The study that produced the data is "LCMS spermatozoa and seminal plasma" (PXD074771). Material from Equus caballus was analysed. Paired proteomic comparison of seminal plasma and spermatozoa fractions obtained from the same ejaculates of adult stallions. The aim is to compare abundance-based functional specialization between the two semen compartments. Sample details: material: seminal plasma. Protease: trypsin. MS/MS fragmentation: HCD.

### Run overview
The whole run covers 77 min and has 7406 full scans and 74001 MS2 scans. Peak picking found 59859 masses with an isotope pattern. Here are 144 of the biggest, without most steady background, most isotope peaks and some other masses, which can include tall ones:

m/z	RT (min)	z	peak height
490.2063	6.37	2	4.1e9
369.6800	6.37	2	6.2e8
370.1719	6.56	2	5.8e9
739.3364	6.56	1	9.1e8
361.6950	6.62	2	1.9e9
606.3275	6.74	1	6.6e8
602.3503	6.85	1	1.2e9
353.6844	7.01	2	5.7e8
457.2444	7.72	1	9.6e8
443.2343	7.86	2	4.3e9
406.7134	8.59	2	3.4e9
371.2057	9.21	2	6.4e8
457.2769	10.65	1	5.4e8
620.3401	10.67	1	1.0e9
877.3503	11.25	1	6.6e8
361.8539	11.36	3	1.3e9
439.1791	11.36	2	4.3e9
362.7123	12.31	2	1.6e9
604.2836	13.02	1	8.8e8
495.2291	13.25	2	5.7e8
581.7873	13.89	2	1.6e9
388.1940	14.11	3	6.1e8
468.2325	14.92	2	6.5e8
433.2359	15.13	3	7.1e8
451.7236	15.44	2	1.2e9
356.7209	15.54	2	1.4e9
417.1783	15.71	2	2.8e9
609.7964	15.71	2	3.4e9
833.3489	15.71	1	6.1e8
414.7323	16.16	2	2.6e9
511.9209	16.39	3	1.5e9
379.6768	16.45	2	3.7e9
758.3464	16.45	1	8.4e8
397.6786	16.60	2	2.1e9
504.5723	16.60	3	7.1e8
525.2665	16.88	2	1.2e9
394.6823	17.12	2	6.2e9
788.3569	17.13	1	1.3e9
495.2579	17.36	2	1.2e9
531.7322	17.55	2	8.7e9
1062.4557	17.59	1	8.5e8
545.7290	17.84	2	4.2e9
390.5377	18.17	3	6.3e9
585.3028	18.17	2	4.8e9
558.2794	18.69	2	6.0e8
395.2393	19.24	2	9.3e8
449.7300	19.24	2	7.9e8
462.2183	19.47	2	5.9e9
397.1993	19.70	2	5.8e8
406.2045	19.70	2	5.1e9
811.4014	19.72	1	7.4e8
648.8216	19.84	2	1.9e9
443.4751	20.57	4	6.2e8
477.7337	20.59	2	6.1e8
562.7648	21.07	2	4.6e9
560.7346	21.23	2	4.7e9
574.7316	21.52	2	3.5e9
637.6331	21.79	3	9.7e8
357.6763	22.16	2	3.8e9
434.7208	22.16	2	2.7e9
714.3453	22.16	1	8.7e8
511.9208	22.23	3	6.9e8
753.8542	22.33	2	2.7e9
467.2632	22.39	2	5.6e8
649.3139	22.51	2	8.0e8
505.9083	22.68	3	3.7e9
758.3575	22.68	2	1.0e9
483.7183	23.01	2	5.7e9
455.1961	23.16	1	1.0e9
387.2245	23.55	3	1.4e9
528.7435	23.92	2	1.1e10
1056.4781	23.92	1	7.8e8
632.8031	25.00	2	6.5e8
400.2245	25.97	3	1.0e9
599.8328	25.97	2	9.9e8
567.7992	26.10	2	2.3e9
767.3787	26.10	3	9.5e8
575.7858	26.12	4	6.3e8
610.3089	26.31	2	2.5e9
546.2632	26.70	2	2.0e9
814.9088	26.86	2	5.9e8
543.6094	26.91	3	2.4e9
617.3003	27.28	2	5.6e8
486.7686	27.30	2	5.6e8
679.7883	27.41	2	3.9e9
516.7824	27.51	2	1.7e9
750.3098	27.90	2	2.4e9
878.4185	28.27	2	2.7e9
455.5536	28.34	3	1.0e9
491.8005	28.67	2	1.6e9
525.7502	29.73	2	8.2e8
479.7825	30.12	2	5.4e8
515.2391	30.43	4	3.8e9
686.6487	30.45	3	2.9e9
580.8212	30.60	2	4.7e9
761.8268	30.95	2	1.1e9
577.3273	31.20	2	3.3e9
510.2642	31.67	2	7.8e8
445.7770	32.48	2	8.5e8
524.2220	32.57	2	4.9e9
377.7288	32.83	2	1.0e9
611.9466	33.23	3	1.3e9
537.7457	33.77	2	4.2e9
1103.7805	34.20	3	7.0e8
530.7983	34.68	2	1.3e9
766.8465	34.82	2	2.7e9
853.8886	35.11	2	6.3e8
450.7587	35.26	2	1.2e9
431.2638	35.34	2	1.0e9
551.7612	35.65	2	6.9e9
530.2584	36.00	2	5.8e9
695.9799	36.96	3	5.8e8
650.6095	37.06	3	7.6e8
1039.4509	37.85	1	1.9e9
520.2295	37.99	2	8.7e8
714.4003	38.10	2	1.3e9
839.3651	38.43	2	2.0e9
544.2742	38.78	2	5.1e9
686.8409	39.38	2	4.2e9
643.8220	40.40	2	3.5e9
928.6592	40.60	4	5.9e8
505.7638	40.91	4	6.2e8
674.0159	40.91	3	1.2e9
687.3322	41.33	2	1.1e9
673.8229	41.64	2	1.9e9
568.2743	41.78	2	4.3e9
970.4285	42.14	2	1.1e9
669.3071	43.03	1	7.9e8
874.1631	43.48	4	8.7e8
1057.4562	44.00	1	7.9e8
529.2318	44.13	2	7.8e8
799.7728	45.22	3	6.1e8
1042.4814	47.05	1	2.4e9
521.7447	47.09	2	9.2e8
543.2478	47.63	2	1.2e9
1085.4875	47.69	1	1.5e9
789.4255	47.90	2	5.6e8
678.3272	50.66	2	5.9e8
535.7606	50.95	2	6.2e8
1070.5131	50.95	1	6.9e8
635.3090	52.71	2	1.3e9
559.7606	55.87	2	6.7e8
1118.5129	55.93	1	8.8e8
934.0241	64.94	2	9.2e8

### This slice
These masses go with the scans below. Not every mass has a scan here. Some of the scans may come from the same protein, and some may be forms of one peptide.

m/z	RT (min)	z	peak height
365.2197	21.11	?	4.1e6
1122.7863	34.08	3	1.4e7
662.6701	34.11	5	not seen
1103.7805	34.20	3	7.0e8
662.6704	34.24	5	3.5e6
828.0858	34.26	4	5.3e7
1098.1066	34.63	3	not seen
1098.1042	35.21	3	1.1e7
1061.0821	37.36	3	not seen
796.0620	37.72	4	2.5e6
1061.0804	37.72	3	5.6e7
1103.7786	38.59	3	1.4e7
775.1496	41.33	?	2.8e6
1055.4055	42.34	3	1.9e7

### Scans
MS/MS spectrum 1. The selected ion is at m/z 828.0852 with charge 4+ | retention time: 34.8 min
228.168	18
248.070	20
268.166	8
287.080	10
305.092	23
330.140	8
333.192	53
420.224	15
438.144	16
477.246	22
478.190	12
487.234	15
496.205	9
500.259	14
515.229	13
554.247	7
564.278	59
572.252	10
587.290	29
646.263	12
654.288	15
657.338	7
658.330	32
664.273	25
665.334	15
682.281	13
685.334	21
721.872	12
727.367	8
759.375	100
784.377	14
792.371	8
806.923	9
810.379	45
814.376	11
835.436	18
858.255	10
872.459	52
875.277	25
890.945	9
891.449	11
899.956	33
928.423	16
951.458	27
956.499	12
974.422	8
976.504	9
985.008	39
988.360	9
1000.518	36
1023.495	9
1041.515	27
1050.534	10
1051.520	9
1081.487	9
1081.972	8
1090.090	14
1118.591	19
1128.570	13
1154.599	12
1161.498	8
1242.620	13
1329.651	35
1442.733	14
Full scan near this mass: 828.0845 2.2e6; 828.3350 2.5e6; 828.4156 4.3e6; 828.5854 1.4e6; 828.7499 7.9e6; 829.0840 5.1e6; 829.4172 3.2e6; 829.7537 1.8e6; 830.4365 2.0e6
Peaks accounted for:
y8: 951.458
y9: 1050.534
y18(2+): 1081.487
y19(2+): 1161.498
b8: 875.277
b9: 988.360
b8-17: 858.255
Peptide call: C[Carbamidomethyl]PGNC[Carbamidomethyl]DNGLC[Carbamidomethyl]TNSC[Carbamidomethyl]EYEDLVSNC[Carbamidomethyl]DSLKK
Est. probability: 0.60
Source protein: Cysteine-rich secretory protein 3 (CRISP3, O19010), if the peptide is right
Probable co-eluting peptide: C[Carbamidomethyl]SGPLGIEGGIISNQQITASSTHR (3+), giving b2 248.070, b3 305.092, y4 500.259, b5 515.229, b6 572.252, y5 587.290, y6 658.330, b7 685.334, y7 759.375, b8 814.376, y8 872.459, b10 928.423, y9 1000.518, b11 1041.515, b12 1154.599, y11 1242.620, y12 1329.651, y13 1442.733

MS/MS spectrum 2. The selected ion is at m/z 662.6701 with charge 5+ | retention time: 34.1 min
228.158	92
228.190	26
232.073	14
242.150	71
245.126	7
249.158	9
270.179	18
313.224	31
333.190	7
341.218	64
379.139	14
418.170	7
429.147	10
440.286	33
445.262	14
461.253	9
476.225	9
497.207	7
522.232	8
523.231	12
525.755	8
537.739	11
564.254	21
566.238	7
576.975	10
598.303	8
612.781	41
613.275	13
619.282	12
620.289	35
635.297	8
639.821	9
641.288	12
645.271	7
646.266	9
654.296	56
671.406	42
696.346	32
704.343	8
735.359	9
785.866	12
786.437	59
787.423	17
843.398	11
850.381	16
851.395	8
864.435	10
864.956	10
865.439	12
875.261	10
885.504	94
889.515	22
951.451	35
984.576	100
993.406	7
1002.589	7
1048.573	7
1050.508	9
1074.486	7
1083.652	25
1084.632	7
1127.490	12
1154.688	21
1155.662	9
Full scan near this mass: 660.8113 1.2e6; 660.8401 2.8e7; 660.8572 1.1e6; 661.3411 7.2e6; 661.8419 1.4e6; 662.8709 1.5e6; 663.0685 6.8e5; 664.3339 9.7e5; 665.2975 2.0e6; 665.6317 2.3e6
Peaks accounted for:
y7: 864.435
y8: 951.451
y8(2+): 476.225
y9: 1050.508
y9(2+): 525.755
y11(2+): 639.821
y12(2+): 704.343
y13(2+): 785.866
y14(2+): 850.381
b4: 429.147
b8: 875.261
Peptide call: C[Carbamidomethyl]PGNC[Carbamidomethyl]DNGLC[Carbamidomethyl]TNSC[Carbamidomethyl]EYEDLVSNC[Carbamidomethyl]DSLKK
Est. probability: 0.90
Source protein: Cysteine-rich secretory protein 3 (CRISP3, O19010)

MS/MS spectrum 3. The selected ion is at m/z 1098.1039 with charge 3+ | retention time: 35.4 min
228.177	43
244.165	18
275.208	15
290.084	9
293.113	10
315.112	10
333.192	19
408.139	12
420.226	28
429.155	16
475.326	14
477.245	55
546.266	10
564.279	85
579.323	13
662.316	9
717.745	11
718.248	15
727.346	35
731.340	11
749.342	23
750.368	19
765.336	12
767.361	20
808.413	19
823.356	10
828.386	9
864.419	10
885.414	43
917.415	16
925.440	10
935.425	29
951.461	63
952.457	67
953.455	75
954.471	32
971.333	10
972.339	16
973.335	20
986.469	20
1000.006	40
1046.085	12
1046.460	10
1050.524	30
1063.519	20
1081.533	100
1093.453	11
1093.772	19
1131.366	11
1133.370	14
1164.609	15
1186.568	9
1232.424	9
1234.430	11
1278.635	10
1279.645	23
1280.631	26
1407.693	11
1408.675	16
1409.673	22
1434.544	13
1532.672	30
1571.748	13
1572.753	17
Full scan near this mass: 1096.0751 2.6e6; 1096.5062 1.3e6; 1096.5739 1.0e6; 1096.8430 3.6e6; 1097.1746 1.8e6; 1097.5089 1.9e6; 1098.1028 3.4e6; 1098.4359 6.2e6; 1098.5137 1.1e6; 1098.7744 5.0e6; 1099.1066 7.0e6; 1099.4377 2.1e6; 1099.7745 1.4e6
Peaks accounted for:
y2: 275.208
y4: 475.326
y7: 864.419
y8: 951.461
y9: 1050.524
y11: 1278.635
b3: 315.112
b4: 429.155
b9: 971.333
b10: 1131.366
b11: 1232.424
y8 13C: 952.457
y8 13C2: 953.455
Peptide call: C[Carbamidomethyl]PGNC[Carbamidomethyl]DN[Ammonia-loss]GLC[Carbamidomethyl]TNSC[Carbamidomethyl]EYEDLVSNC[Carbamidomethyl]DSLKK
Est. probability: 0.30
Source protein: Cysteine-rich secretory protein 3 (CRISP3, O19010), if the peptide is right

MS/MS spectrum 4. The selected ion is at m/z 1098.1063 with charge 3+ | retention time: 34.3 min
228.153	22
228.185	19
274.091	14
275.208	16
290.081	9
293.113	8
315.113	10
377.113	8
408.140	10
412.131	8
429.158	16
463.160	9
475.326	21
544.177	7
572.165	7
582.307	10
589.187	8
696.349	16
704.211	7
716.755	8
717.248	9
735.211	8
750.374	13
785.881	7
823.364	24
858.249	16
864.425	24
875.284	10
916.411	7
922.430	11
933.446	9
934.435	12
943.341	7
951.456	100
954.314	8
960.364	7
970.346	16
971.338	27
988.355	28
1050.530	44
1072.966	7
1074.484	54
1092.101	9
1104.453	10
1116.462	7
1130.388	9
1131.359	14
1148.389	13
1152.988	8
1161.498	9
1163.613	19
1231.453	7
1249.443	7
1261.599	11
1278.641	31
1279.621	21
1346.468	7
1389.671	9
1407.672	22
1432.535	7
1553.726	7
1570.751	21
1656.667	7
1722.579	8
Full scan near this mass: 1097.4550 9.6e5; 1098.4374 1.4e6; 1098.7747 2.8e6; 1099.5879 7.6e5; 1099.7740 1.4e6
Relative to scan 2, the neutral mass is about 17.02 Da lighter. Recurring here: scan 2's b4, y7, y8, y9 and y13(2+).
Peaks accounted for:
y2: 275.208
y4: 475.326
y6: 750.374
y7: 864.425
y8: 951.456
y9: 1050.530
y10: 1163.613
y10(2+): 582.307
y11: 1278.641
y12: 1407.672
y13: 1570.751
y13(2+): 785.881
y18(2+): 1072.966
y19(2+): 1152.988
b3: 315.113
b4: 429.158
b5: 589.187
b6: 704.211
b8: 875.284
b9: 988.355
b10: 1148.389
b11: 1249.443
b12: 1346.468
b15: 1722.579
y8-18: 933.446
y8-17: 934.435
y11-17: 1261.599
y12-18: 1389.671
y13-17: 1553.726
b4-17: 412.131
b5-17: 572.165
b8-17: 858.249
b9-18: 970.346
b9-17: 971.338
b10-18: 1130.388
b10-17: 1131.359
b11-18: 1231.453
a9: 960.364
p-18(3+): 1092.101
internal C[Carbamidomethyl]E: 290.081
internal EY: 293.113
internal SC[Carbamidomethyl]E: 377.113
internal YED: 408.140
Peptide call: C[Carbamidomethyl]PGNC[Carbamidomethyl]DNGLC[Carbamidomethyl]TN[Ammonia-loss]SC[Carbamidomethyl]EYEDLVSNC[Carbamidomethyl]DSLKK
Est. probability: 0.70
Source protein: Cysteine-rich secretory protein 3 (CRISP3, O19010), if the peptide is right

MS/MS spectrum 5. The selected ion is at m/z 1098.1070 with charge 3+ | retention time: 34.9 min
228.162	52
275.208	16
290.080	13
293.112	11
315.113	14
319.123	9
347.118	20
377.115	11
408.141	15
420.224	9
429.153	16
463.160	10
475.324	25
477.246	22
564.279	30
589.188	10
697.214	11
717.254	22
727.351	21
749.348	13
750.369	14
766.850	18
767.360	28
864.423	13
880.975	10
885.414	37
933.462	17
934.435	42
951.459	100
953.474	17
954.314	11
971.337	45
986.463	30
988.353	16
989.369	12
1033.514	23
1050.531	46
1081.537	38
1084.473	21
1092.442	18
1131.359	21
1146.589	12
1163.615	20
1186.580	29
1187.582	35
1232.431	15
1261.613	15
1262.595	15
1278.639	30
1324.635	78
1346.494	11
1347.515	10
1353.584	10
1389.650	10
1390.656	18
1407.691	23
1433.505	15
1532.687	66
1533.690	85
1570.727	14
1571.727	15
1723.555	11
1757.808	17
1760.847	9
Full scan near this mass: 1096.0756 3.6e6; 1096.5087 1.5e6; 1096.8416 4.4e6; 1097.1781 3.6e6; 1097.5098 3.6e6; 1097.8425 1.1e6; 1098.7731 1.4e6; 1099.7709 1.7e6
Compared with scan 2, this peptide measures about 17.01 Da lighter. Shared peaks include scan 2's b4, y7, y8 and y9.
Peaks accounted for:
y2: 275.208
y4: 475.324
y6: 750.369
y7: 864.423
y8: 951.459
y9: 1050.531
y10: 1163.615
y11: 1278.639
y12: 1407.691
y13: 1570.727
b3: 315.113
b4: 429.153
b5: 589.188
b9: 971.337
b10: 1131.359
b11: 1232.431
b13: 1433.505
y8-18: 933.462
y8-17: 934.435
y9-17: 1033.514
y10-17: 1146.589
y11-17: 1261.613
y12-18: 1389.650
y12-17: 1390.656
b9-17: 954.314
p-17(3+): 1092.442
internal C[Carbamidomethyl]E: 290.080
internal EY: 293.112
internal SC[Carbamidomethyl]E: 377.115
internal YED: 408.141
internal C[Carbamidomethyl]TNS: 463.160
y13 13C: 1571.727
Peptide call: C[Carbamidomethyl]PGNC[Carbamidomethyl]DN[Ammonia-loss]GLC[Carbamidomethyl]TNSC[Carbamidomethyl]EYEDLVSNC[Carbamidomethyl]DSLKK
Est. probability: 0.60
Other possibilities: C[Carbamidomethyl]PGNC[Carbamidomethyl]DNGLC[Carbamidomethyl]TN[Ammonia-loss]SC[Carbamidomethyl]EYEDLVSNC[Carbamidomethyl]DSLKK (0.10)
The doubt is over which residue is modified.
Source protein: Cysteine-rich secretory protein 3 (CRISP3, O19010), if the peptide is right

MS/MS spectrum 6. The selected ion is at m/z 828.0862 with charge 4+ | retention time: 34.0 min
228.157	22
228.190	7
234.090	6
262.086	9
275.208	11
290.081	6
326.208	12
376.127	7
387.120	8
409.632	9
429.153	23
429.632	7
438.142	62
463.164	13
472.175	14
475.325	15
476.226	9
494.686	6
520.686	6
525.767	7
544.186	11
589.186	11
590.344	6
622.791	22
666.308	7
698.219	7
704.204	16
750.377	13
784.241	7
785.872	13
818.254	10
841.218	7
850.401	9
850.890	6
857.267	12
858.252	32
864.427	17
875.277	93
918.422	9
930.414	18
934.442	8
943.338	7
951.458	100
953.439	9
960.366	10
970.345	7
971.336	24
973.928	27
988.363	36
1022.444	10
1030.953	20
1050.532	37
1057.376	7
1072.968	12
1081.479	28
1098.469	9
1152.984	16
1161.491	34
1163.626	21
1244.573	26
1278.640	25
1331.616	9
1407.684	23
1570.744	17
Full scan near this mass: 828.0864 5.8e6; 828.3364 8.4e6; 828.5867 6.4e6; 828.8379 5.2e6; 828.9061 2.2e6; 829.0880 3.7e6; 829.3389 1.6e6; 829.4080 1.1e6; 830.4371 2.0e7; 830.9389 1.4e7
Same neutral mass as scan 2, at another charge and at about the same time. Shared peaks include scan 2's b4, b8, y7, y8, y8(2+), y9(2+), y13(2+) and y14(2+).
Peaks accounted for:
y2: 275.208
y4: 475.325
y5: 590.344
y6: 750.377
y7: 864.427
y8: 951.458
y8(2+): 476.226
y9: 1050.532
y9(2+): 525.767
y10: 1163.626
y11: 1278.640
y12: 1407.684
y13: 1570.744
y13(2+): 785.872
y14(2+): 850.401
y15(2+): 930.414
y16(2+): 973.928
y17(2+): 1030.953
y18(2+): 1081.479
y19(2+): 1161.491
b4: 429.153
b5: 589.186
b6: 704.204
b7: 818.254
b8: 875.277
b9: 988.363
y8-17: 934.442
y17-17(2+): 1022.444
y18-17(2+): 1072.968
y19-17(2+): 1152.984
b8-18: 857.267
b8-17: 858.252
b9-18: 970.345
b9-17: 971.336
a9: 960.366
internal C[Carbamidomethyl]T-28: 234.090
internal C[Carbamidomethyl]T: 262.086
internal C[Carbamidomethyl]E: 290.081
internal C[Carbamidomethyl]TN: 376.127
internal C[Carbamidomethyl]TNS: 463.164
internal PGNC[Carbamidomethyl]D: 544.186
Peptide call: C[Carbamidomethyl]PGNC[Carbamidomethyl]DNGLC[Carbamidomethyl]TNSC[Carbamidomethyl]EYEDLVSNC[Carbamidomethyl]DSLKK
Est. probability: 0.95
Other possibilities: PC[Carbamidomethyl]GNC[Carbamidomethyl]DNGLC[Carbamidomethyl]TNSC[Carbamidomethyl]EYEDLVSNC[Carbamidomethyl]DSLKK (0.05)
These differ by one swap of neighbours.
Source protein: Cysteine-rich secretory protein 3 (CRISP3, O19010)

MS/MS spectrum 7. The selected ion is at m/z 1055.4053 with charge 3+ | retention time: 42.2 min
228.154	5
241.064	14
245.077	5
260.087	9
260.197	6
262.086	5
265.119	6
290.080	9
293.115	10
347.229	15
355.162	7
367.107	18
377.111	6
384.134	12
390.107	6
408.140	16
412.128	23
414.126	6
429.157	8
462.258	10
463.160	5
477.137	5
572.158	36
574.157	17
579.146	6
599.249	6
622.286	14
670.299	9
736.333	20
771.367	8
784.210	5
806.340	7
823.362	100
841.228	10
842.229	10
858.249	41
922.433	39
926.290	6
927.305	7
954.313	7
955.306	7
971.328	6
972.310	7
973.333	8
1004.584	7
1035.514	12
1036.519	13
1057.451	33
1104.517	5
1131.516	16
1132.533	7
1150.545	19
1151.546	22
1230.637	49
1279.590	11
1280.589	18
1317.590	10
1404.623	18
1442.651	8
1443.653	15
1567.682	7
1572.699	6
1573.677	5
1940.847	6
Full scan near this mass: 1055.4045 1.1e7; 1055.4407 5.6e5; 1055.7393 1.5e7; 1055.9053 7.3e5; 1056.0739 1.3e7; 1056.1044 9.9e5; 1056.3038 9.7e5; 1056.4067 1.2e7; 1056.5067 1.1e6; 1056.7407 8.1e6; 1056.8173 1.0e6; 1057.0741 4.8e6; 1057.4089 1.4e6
Peaks accounted for:
y2: 260.197
y3: 347.229
y4: 462.258
y5: 622.286
y6: 736.333
y7: 823.362
y8: 922.433
y9: 1035.514
y10: 1150.545
y11: 1279.590
y12: 1442.651
b2: 241.064
b4: 412.128
b5: 572.158
b8: 858.249
b9: 971.328
y7-17: 806.340
y10-18: 1132.533
b7-17: 784.210
b8-17: 841.228
b9-17: 954.313
a4: 384.134
internal ED: 245.077
internal C[Carbamidomethyl]T: 262.086
internal EY-28: 265.119
internal C[Carbamidomethyl]E: 290.080
internal EY: 293.115
internal SC[Carbamidomethyl]E: 377.111
internal NC[Carbamidomethyl]D: 390.107
internal YED: 408.140
internal PGNC[Carbamidomethyl]: 429.157
internal C[Carbamidomethyl]TNS: 463.160
internal SNC[Carbamidomethyl]D: 477.137
b8-17 13C: 842.229
y9 13C: 1036.519
y10 13C: 1151.546
y11 13C: 1280.589
Peptide call: C[Pyro-carbamidomethyl]PGNC[Carbamidomethyl]DNGLC[Carbamidomethyl]TNSC[Carbamidomethyl]EYEDLVSNC[Carbamidomethyl]DSLK
Est. probability: 0.75
Source protein: Cysteine-rich secretory protein 3 (CRISP3, O19010), if the peptide is right

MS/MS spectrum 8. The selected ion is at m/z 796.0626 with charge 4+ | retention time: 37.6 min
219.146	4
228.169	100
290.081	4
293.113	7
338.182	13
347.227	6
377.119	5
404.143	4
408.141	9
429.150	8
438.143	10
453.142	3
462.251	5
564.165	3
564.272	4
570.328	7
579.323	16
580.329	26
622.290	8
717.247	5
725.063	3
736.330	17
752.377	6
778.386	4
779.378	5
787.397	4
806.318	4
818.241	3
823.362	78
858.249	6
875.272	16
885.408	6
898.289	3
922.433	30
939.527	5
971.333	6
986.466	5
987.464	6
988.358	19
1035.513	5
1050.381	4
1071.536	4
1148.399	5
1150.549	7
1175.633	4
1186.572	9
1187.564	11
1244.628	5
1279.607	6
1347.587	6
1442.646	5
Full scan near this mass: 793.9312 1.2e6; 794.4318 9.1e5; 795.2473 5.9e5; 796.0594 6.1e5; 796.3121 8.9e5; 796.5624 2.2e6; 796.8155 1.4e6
Compared with scan 2, the neutral mass is about 128.09 Da lighter. Shared peaks include that scan's b4 and b8. Shifted by that mass: that scan's y7 to 736.330 (y6 here), y8 to 823.362 (y7 here), y9 to 922.433 (y8 here).
Peaks accounted for:
y3: 347.227
y4: 462.251
y5: 622.290
y6: 736.330
y7: 823.362
y8: 922.433
y9: 1035.513
y10: 1150.549
y11: 1279.607
y12: 1442.646
b4: 429.150
b7: 818.241
b8: 875.272
b9: 988.358
b10: 1148.399
b8-17: 858.249
b9-17: 971.333
internal C[Carbamidomethyl]E: 290.081
internal EY: 293.113
internal YED: 408.141
internal C[Carbamidomethyl]EY: 453.142
Peptide call: C[Carbamidomethyl]PGNC[Carbamidomethyl]DNGLC[Carbamidomethyl]TNSC[Carbamidomethyl]EYEDLVSNC[Carbamidomethyl]DSLK
Est. probability: 0.99
Source protein: Cysteine-rich secretory protein 3 (CRISP3, O19010)

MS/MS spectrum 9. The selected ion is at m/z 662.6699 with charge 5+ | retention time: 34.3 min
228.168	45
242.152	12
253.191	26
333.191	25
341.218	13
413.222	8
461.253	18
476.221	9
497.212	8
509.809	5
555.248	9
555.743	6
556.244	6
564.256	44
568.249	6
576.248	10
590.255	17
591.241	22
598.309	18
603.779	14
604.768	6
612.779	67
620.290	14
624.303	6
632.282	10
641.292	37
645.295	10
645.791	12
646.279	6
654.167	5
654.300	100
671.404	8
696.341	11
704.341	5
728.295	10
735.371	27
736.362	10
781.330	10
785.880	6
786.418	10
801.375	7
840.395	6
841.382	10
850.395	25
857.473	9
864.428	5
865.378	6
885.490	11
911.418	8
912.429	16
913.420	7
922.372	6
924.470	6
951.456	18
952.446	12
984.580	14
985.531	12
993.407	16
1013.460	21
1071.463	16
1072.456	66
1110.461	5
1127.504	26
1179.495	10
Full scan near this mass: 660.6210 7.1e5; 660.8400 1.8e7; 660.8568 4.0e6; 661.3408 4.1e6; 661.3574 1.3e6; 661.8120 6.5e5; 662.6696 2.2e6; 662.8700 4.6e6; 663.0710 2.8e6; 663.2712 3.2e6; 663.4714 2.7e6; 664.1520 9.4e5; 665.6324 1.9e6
The same precursor as scan 2 and at about the same time. Recurring here: that scan's y7, y8, y12(2+), y13(2+) and y14(2+).
Peaks accounted for:
y7: 864.428
y8: 951.456
y12(2+): 704.341
y13(2+): 785.880
y14(2+): 850.395
y14-18(2+): 841.382
y18-18(2+): 1072.456
Peptide call: C[Carbamidomethyl]PGNC[Carbamidomethyl]DNGLC[Carbamidomethyl]TNSC[Carbamidomethyl]EYEDLVSNC[Carbamidomethyl]DSLKK
Est. probability: 0.60
Source protein: Cysteine-rich secretory protein 3 (CRISP3, O19010), if the peptide is right

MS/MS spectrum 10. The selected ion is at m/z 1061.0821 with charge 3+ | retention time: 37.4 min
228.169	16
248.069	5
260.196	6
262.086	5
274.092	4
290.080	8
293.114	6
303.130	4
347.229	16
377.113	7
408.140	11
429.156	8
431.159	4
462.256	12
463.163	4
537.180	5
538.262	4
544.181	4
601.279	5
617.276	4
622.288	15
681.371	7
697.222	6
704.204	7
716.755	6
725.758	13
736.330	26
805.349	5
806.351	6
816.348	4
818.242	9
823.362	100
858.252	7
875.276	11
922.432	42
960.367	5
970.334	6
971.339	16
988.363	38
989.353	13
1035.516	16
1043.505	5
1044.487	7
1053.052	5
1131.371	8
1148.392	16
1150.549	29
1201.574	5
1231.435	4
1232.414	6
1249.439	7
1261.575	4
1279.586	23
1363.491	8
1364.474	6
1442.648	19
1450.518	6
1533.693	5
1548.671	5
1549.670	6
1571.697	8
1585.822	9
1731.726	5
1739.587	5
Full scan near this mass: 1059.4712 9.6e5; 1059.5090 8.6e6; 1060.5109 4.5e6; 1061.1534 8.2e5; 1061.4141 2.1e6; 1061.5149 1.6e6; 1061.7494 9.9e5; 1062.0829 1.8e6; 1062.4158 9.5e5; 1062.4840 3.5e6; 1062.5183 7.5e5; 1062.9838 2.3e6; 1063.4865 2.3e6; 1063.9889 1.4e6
The same neutral mass as scan 8, in a different charge state and at about the same time. The peaks in common include that scan's y5, y6, y7, y8, y9, y10, y11 and y12.
Peaks accounted for:
y2: 260.196
y3: 347.229
y4: 462.256
y5: 622.288
y6: 736.330
y7: 823.362
y8: 922.432
y9: 1035.516
y10: 1150.549
y11: 1279.586
y12: 1442.648
y13: 1571.697
y14: 1731.726
b4: 429.156
b8: 875.276
b9: 988.363
b10: 1148.392
b11: 1249.439
b12: 1363.491
b13: 1450.518
b15: 1739.587
y5-17(2+): 303.130
y7-18: 805.349
y11-18: 1261.575
b8-17: 858.252
b9-17: 971.339
b10-17: 1131.371
b11-18: 1231.435
b11-17: 1232.414
a9: 960.367
internal SC[Carbamidomethyl]: 248.069
internal C[Carbamidomethyl]T: 262.086
internal C[Carbamidomethyl]E: 290.080
internal EY: 293.114
internal SC[Carbamidomethyl]E: 377.113
internal YED: 408.140
internal C[Carbamidomethyl]TNS: 463.163
internal EYED: 537.180
internal PGNC[Carbamidomethyl]D: 544.181
Peptide call: C[Carbamidomethyl]PGNC[Carbamidomethyl]DNGLC[Carbamidomethyl]TNSC[Carbamidomethyl]EYEDLVSNC[Carbamidomethyl]DSLK
Est. probability: 0.98
Source protein: Cysteine-rich secretory protein 3 (CRISP3, O19010)

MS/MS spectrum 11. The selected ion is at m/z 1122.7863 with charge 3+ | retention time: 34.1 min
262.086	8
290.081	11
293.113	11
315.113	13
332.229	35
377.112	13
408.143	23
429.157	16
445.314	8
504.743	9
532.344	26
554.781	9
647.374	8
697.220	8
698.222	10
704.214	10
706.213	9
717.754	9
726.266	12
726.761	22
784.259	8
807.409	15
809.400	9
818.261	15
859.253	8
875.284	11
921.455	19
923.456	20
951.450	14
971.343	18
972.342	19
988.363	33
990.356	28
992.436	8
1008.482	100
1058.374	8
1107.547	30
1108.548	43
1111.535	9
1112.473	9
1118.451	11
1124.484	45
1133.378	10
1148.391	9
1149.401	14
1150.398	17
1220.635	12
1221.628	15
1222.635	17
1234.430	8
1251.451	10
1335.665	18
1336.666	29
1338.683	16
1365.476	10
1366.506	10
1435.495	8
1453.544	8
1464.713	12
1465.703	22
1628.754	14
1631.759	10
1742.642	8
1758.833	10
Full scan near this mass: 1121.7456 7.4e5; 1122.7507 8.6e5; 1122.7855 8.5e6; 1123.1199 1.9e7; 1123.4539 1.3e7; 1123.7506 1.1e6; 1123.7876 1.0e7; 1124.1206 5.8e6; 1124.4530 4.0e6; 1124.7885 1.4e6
Against scan 6, this peptide measures about 57.02 Da heavier. Shared peaks include scan 6's b4, b6, b7, b8 and b9. Moved by the same mass: that scan's y2 to 332.229, y4 to 532.344, y5 to 647.374, y6 to 807.409, y7 to 921.455.
Peaks accounted for:
y2: 332.229
y3: 445.314
y4: 532.344
y5: 647.374
y6: 807.409
y7: 921.455
y8: 1008.482
y8(2+): 504.743
y9: 1107.547
y10: 1220.635
y11: 1335.665
y12: 1464.713
b3: 315.113
b4: 429.157
b6: 704.214
b7: 818.261
b8: 875.284
b9: 988.363
b10: 1148.391
b9-17: 971.343
internal C[Carbamidomethyl]T: 262.086
internal C[Carbamidomethyl]E: 290.081
internal EY: 293.113
internal SC[Carbamidomethyl]E: 377.112
internal YED: 408.143
b9-17 13C: 972.342
y10 13C: 1221.628
y10 13C2: 1222.635
Peptide call: C[Carbamidomethyl]PGNC[Carbamidomethyl]DNGLC[Carbamidomethyl]TNSC[Carbamidomethyl]EYEDLVSNC[Carbamidomethyl]DSLK[Carbamidomethyl]K
Est. probability: 0.70
Source protein: Cysteine-rich secretory protein 3 (CRISP3, O19010), if the peptide is right

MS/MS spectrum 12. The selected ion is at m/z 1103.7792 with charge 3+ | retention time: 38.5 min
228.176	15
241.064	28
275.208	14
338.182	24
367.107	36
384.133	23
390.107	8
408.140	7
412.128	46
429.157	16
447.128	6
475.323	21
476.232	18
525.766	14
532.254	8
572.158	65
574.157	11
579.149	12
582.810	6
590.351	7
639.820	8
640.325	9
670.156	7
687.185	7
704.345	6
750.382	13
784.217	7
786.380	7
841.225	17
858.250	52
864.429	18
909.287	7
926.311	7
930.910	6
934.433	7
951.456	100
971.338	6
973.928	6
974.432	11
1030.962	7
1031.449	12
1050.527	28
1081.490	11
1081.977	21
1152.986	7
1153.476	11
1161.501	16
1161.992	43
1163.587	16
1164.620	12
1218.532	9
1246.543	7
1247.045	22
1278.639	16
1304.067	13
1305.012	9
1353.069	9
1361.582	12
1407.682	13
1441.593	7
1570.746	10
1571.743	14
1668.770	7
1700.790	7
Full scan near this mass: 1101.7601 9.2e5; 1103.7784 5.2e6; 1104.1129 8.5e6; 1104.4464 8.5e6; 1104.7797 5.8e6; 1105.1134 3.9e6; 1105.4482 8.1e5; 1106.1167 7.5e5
Same neutral mass as scan 6, in a different charge state, but 4 min later. Recurring here: that scan's y9(2+), y11, y12, y13, y16(2+), y17(2+), y18(2+) and y19(2+).
Peaks accounted for:
y2: 275.208
y4: 475.323
y5: 590.351
y6: 750.382
y7: 864.429
y8: 951.456
y8(2+): 476.232
y9: 1050.527
y9(2+): 525.766
y11: 1278.639
y11(2+): 639.820
y12: 1407.682
y12(2+): 704.345
y13: 1570.746
y16(2+): 973.928
y17(2+): 1030.962
y18(2+): 1081.490
y19(2+): 1161.501
y21(2+): 1246.543
b4: 429.157
y8-17: 934.433
y19-17(2+): 1152.986
b4-17: 412.128
b5-17: 572.158
b6-17: 687.185
b8-17: 858.250
b9-17: 971.338
internal NC[Carbamidomethyl]D: 390.107
internal YED: 408.140
internal GNC[Carbamidomethyl]D: 447.128
y11(2+) 13C: 640.325
y16(2+) 13C: 974.432
y13 13C: 1571.743
Peptide call: C[Carbamidomethyl]PGNC[Carbamidomethyl]DNGLC[Carbamidomethyl]TNSC[Carbamidomethyl]EYEDLVSNC[Carbamidomethyl]DSLKK
Est. probability: 0.99
Source protein: Cysteine-rich secretory protein 3 (CRISP3, O19010)

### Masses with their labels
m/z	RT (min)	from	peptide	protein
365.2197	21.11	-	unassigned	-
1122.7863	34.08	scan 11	C[Carbamidomethyl]PGNC[Carbamidomethyl]DNGLC[Carbamidomethyl]TNSC[Carbamidomethyl]EYEDLVSNC[Carbamidomethyl]DSLK[Carbamidomethyl]K (uncertain)	CRISP3, if the peptide is right
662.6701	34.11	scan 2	C[Carbamidomethyl]PGNC[Carbamidomethyl]DNGLC[Carbamidomethyl]TNSC[Carbamidomethyl]EYEDLVSNC[Carbamidomethyl]DSLKK	CRISP3
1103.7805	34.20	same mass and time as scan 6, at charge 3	C[Carbamidomethyl]PGNC[Carbamidomethyl]DNGLC[Carbamidomethyl]TNSC[Carbamidomethyl]EYEDLVSNC[Carbamidomethyl]DSLKK	CRISP3
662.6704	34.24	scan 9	C[Carbamidomethyl]PGNC[Carbamidomethyl]DNGLC[Carbamidomethyl]TNSC[Carbamidomethyl]EYEDLVSNC[Carbamidomethyl]DSLKK (uncertain)	CRISP3, if the peptide is right
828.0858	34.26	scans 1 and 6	C[Carbamidomethyl]PGNC[Carbamidomethyl]DNGLC[Carbamidomethyl]TNSC[Carbamidomethyl]EYEDLVSNC[Carbamidomethyl]DSLKK	CRISP3
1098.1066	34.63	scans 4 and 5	C[Carbamidomethyl]PGNC[Carbamidomethyl]DNGLC[Carbamidomethyl]TN[Ammonia-loss]SC[Carbamidomethyl]EYEDLVSNC[Carbamidomethyl]DSLKK (uncertain)	CRISP3, if the peptide is right
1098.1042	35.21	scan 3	C[Carbamidomethyl]PGNC[Carbamidomethyl]DN[Ammonia-loss]GLC[Carbamidomethyl]TNSC[Carbamidomethyl]EYEDLVSNC[Carbamidomethyl]DSLKK (only a guess)	CRISP3, if the peptide is right
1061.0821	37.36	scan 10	C[Carbamidomethyl]PGNC[Carbamidomethyl]DNGLC[Carbamidomethyl]TNSC[Carbamidomethyl]EYEDLVSNC[Carbamidomethyl]DSLK	CRISP3
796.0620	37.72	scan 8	C[Carbamidomethyl]PGNC[Carbamidomethyl]DNGLC[Carbamidomethyl]TNSC[Carbamidomethyl]EYEDLVSNC[Carbamidomethyl]DSLK	CRISP3
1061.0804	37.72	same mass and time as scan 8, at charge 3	C[Carbamidomethyl]PGNC[Carbamidomethyl]DNGLC[Carbamidomethyl]TNSC[Carbamidomethyl]EYEDLVSNC[Carbamidomethyl]DSLK	CRISP3
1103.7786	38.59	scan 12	C[Carbamidomethyl]PGNC[Carbamidomethyl]DNGLC[Carbamidomethyl]TNSC[Carbamidomethyl]EYEDLVSNC[Carbamidomethyl]DSLKK	CRISP3
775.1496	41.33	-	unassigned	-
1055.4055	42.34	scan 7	C[Pyro-carbamidomethyl]PGNC[Carbamidomethyl]DNGLC[Carbamidomethyl]TNSC[Carbamidomethyl]EYEDLVSNC[Carbamidomethyl]DSLK (uncertain)	CRISP3, if the peptide is right

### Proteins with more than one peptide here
- Scans 2, 6, 8, 10 and 12: 2 peptides of Cysteine-rich secretory protein 3 (CRISP3, O19010). These scans cover residues 194-221 of its 245 residues. Scans 1, 3, 4, 5, 7, 9 and 11 may belong here too.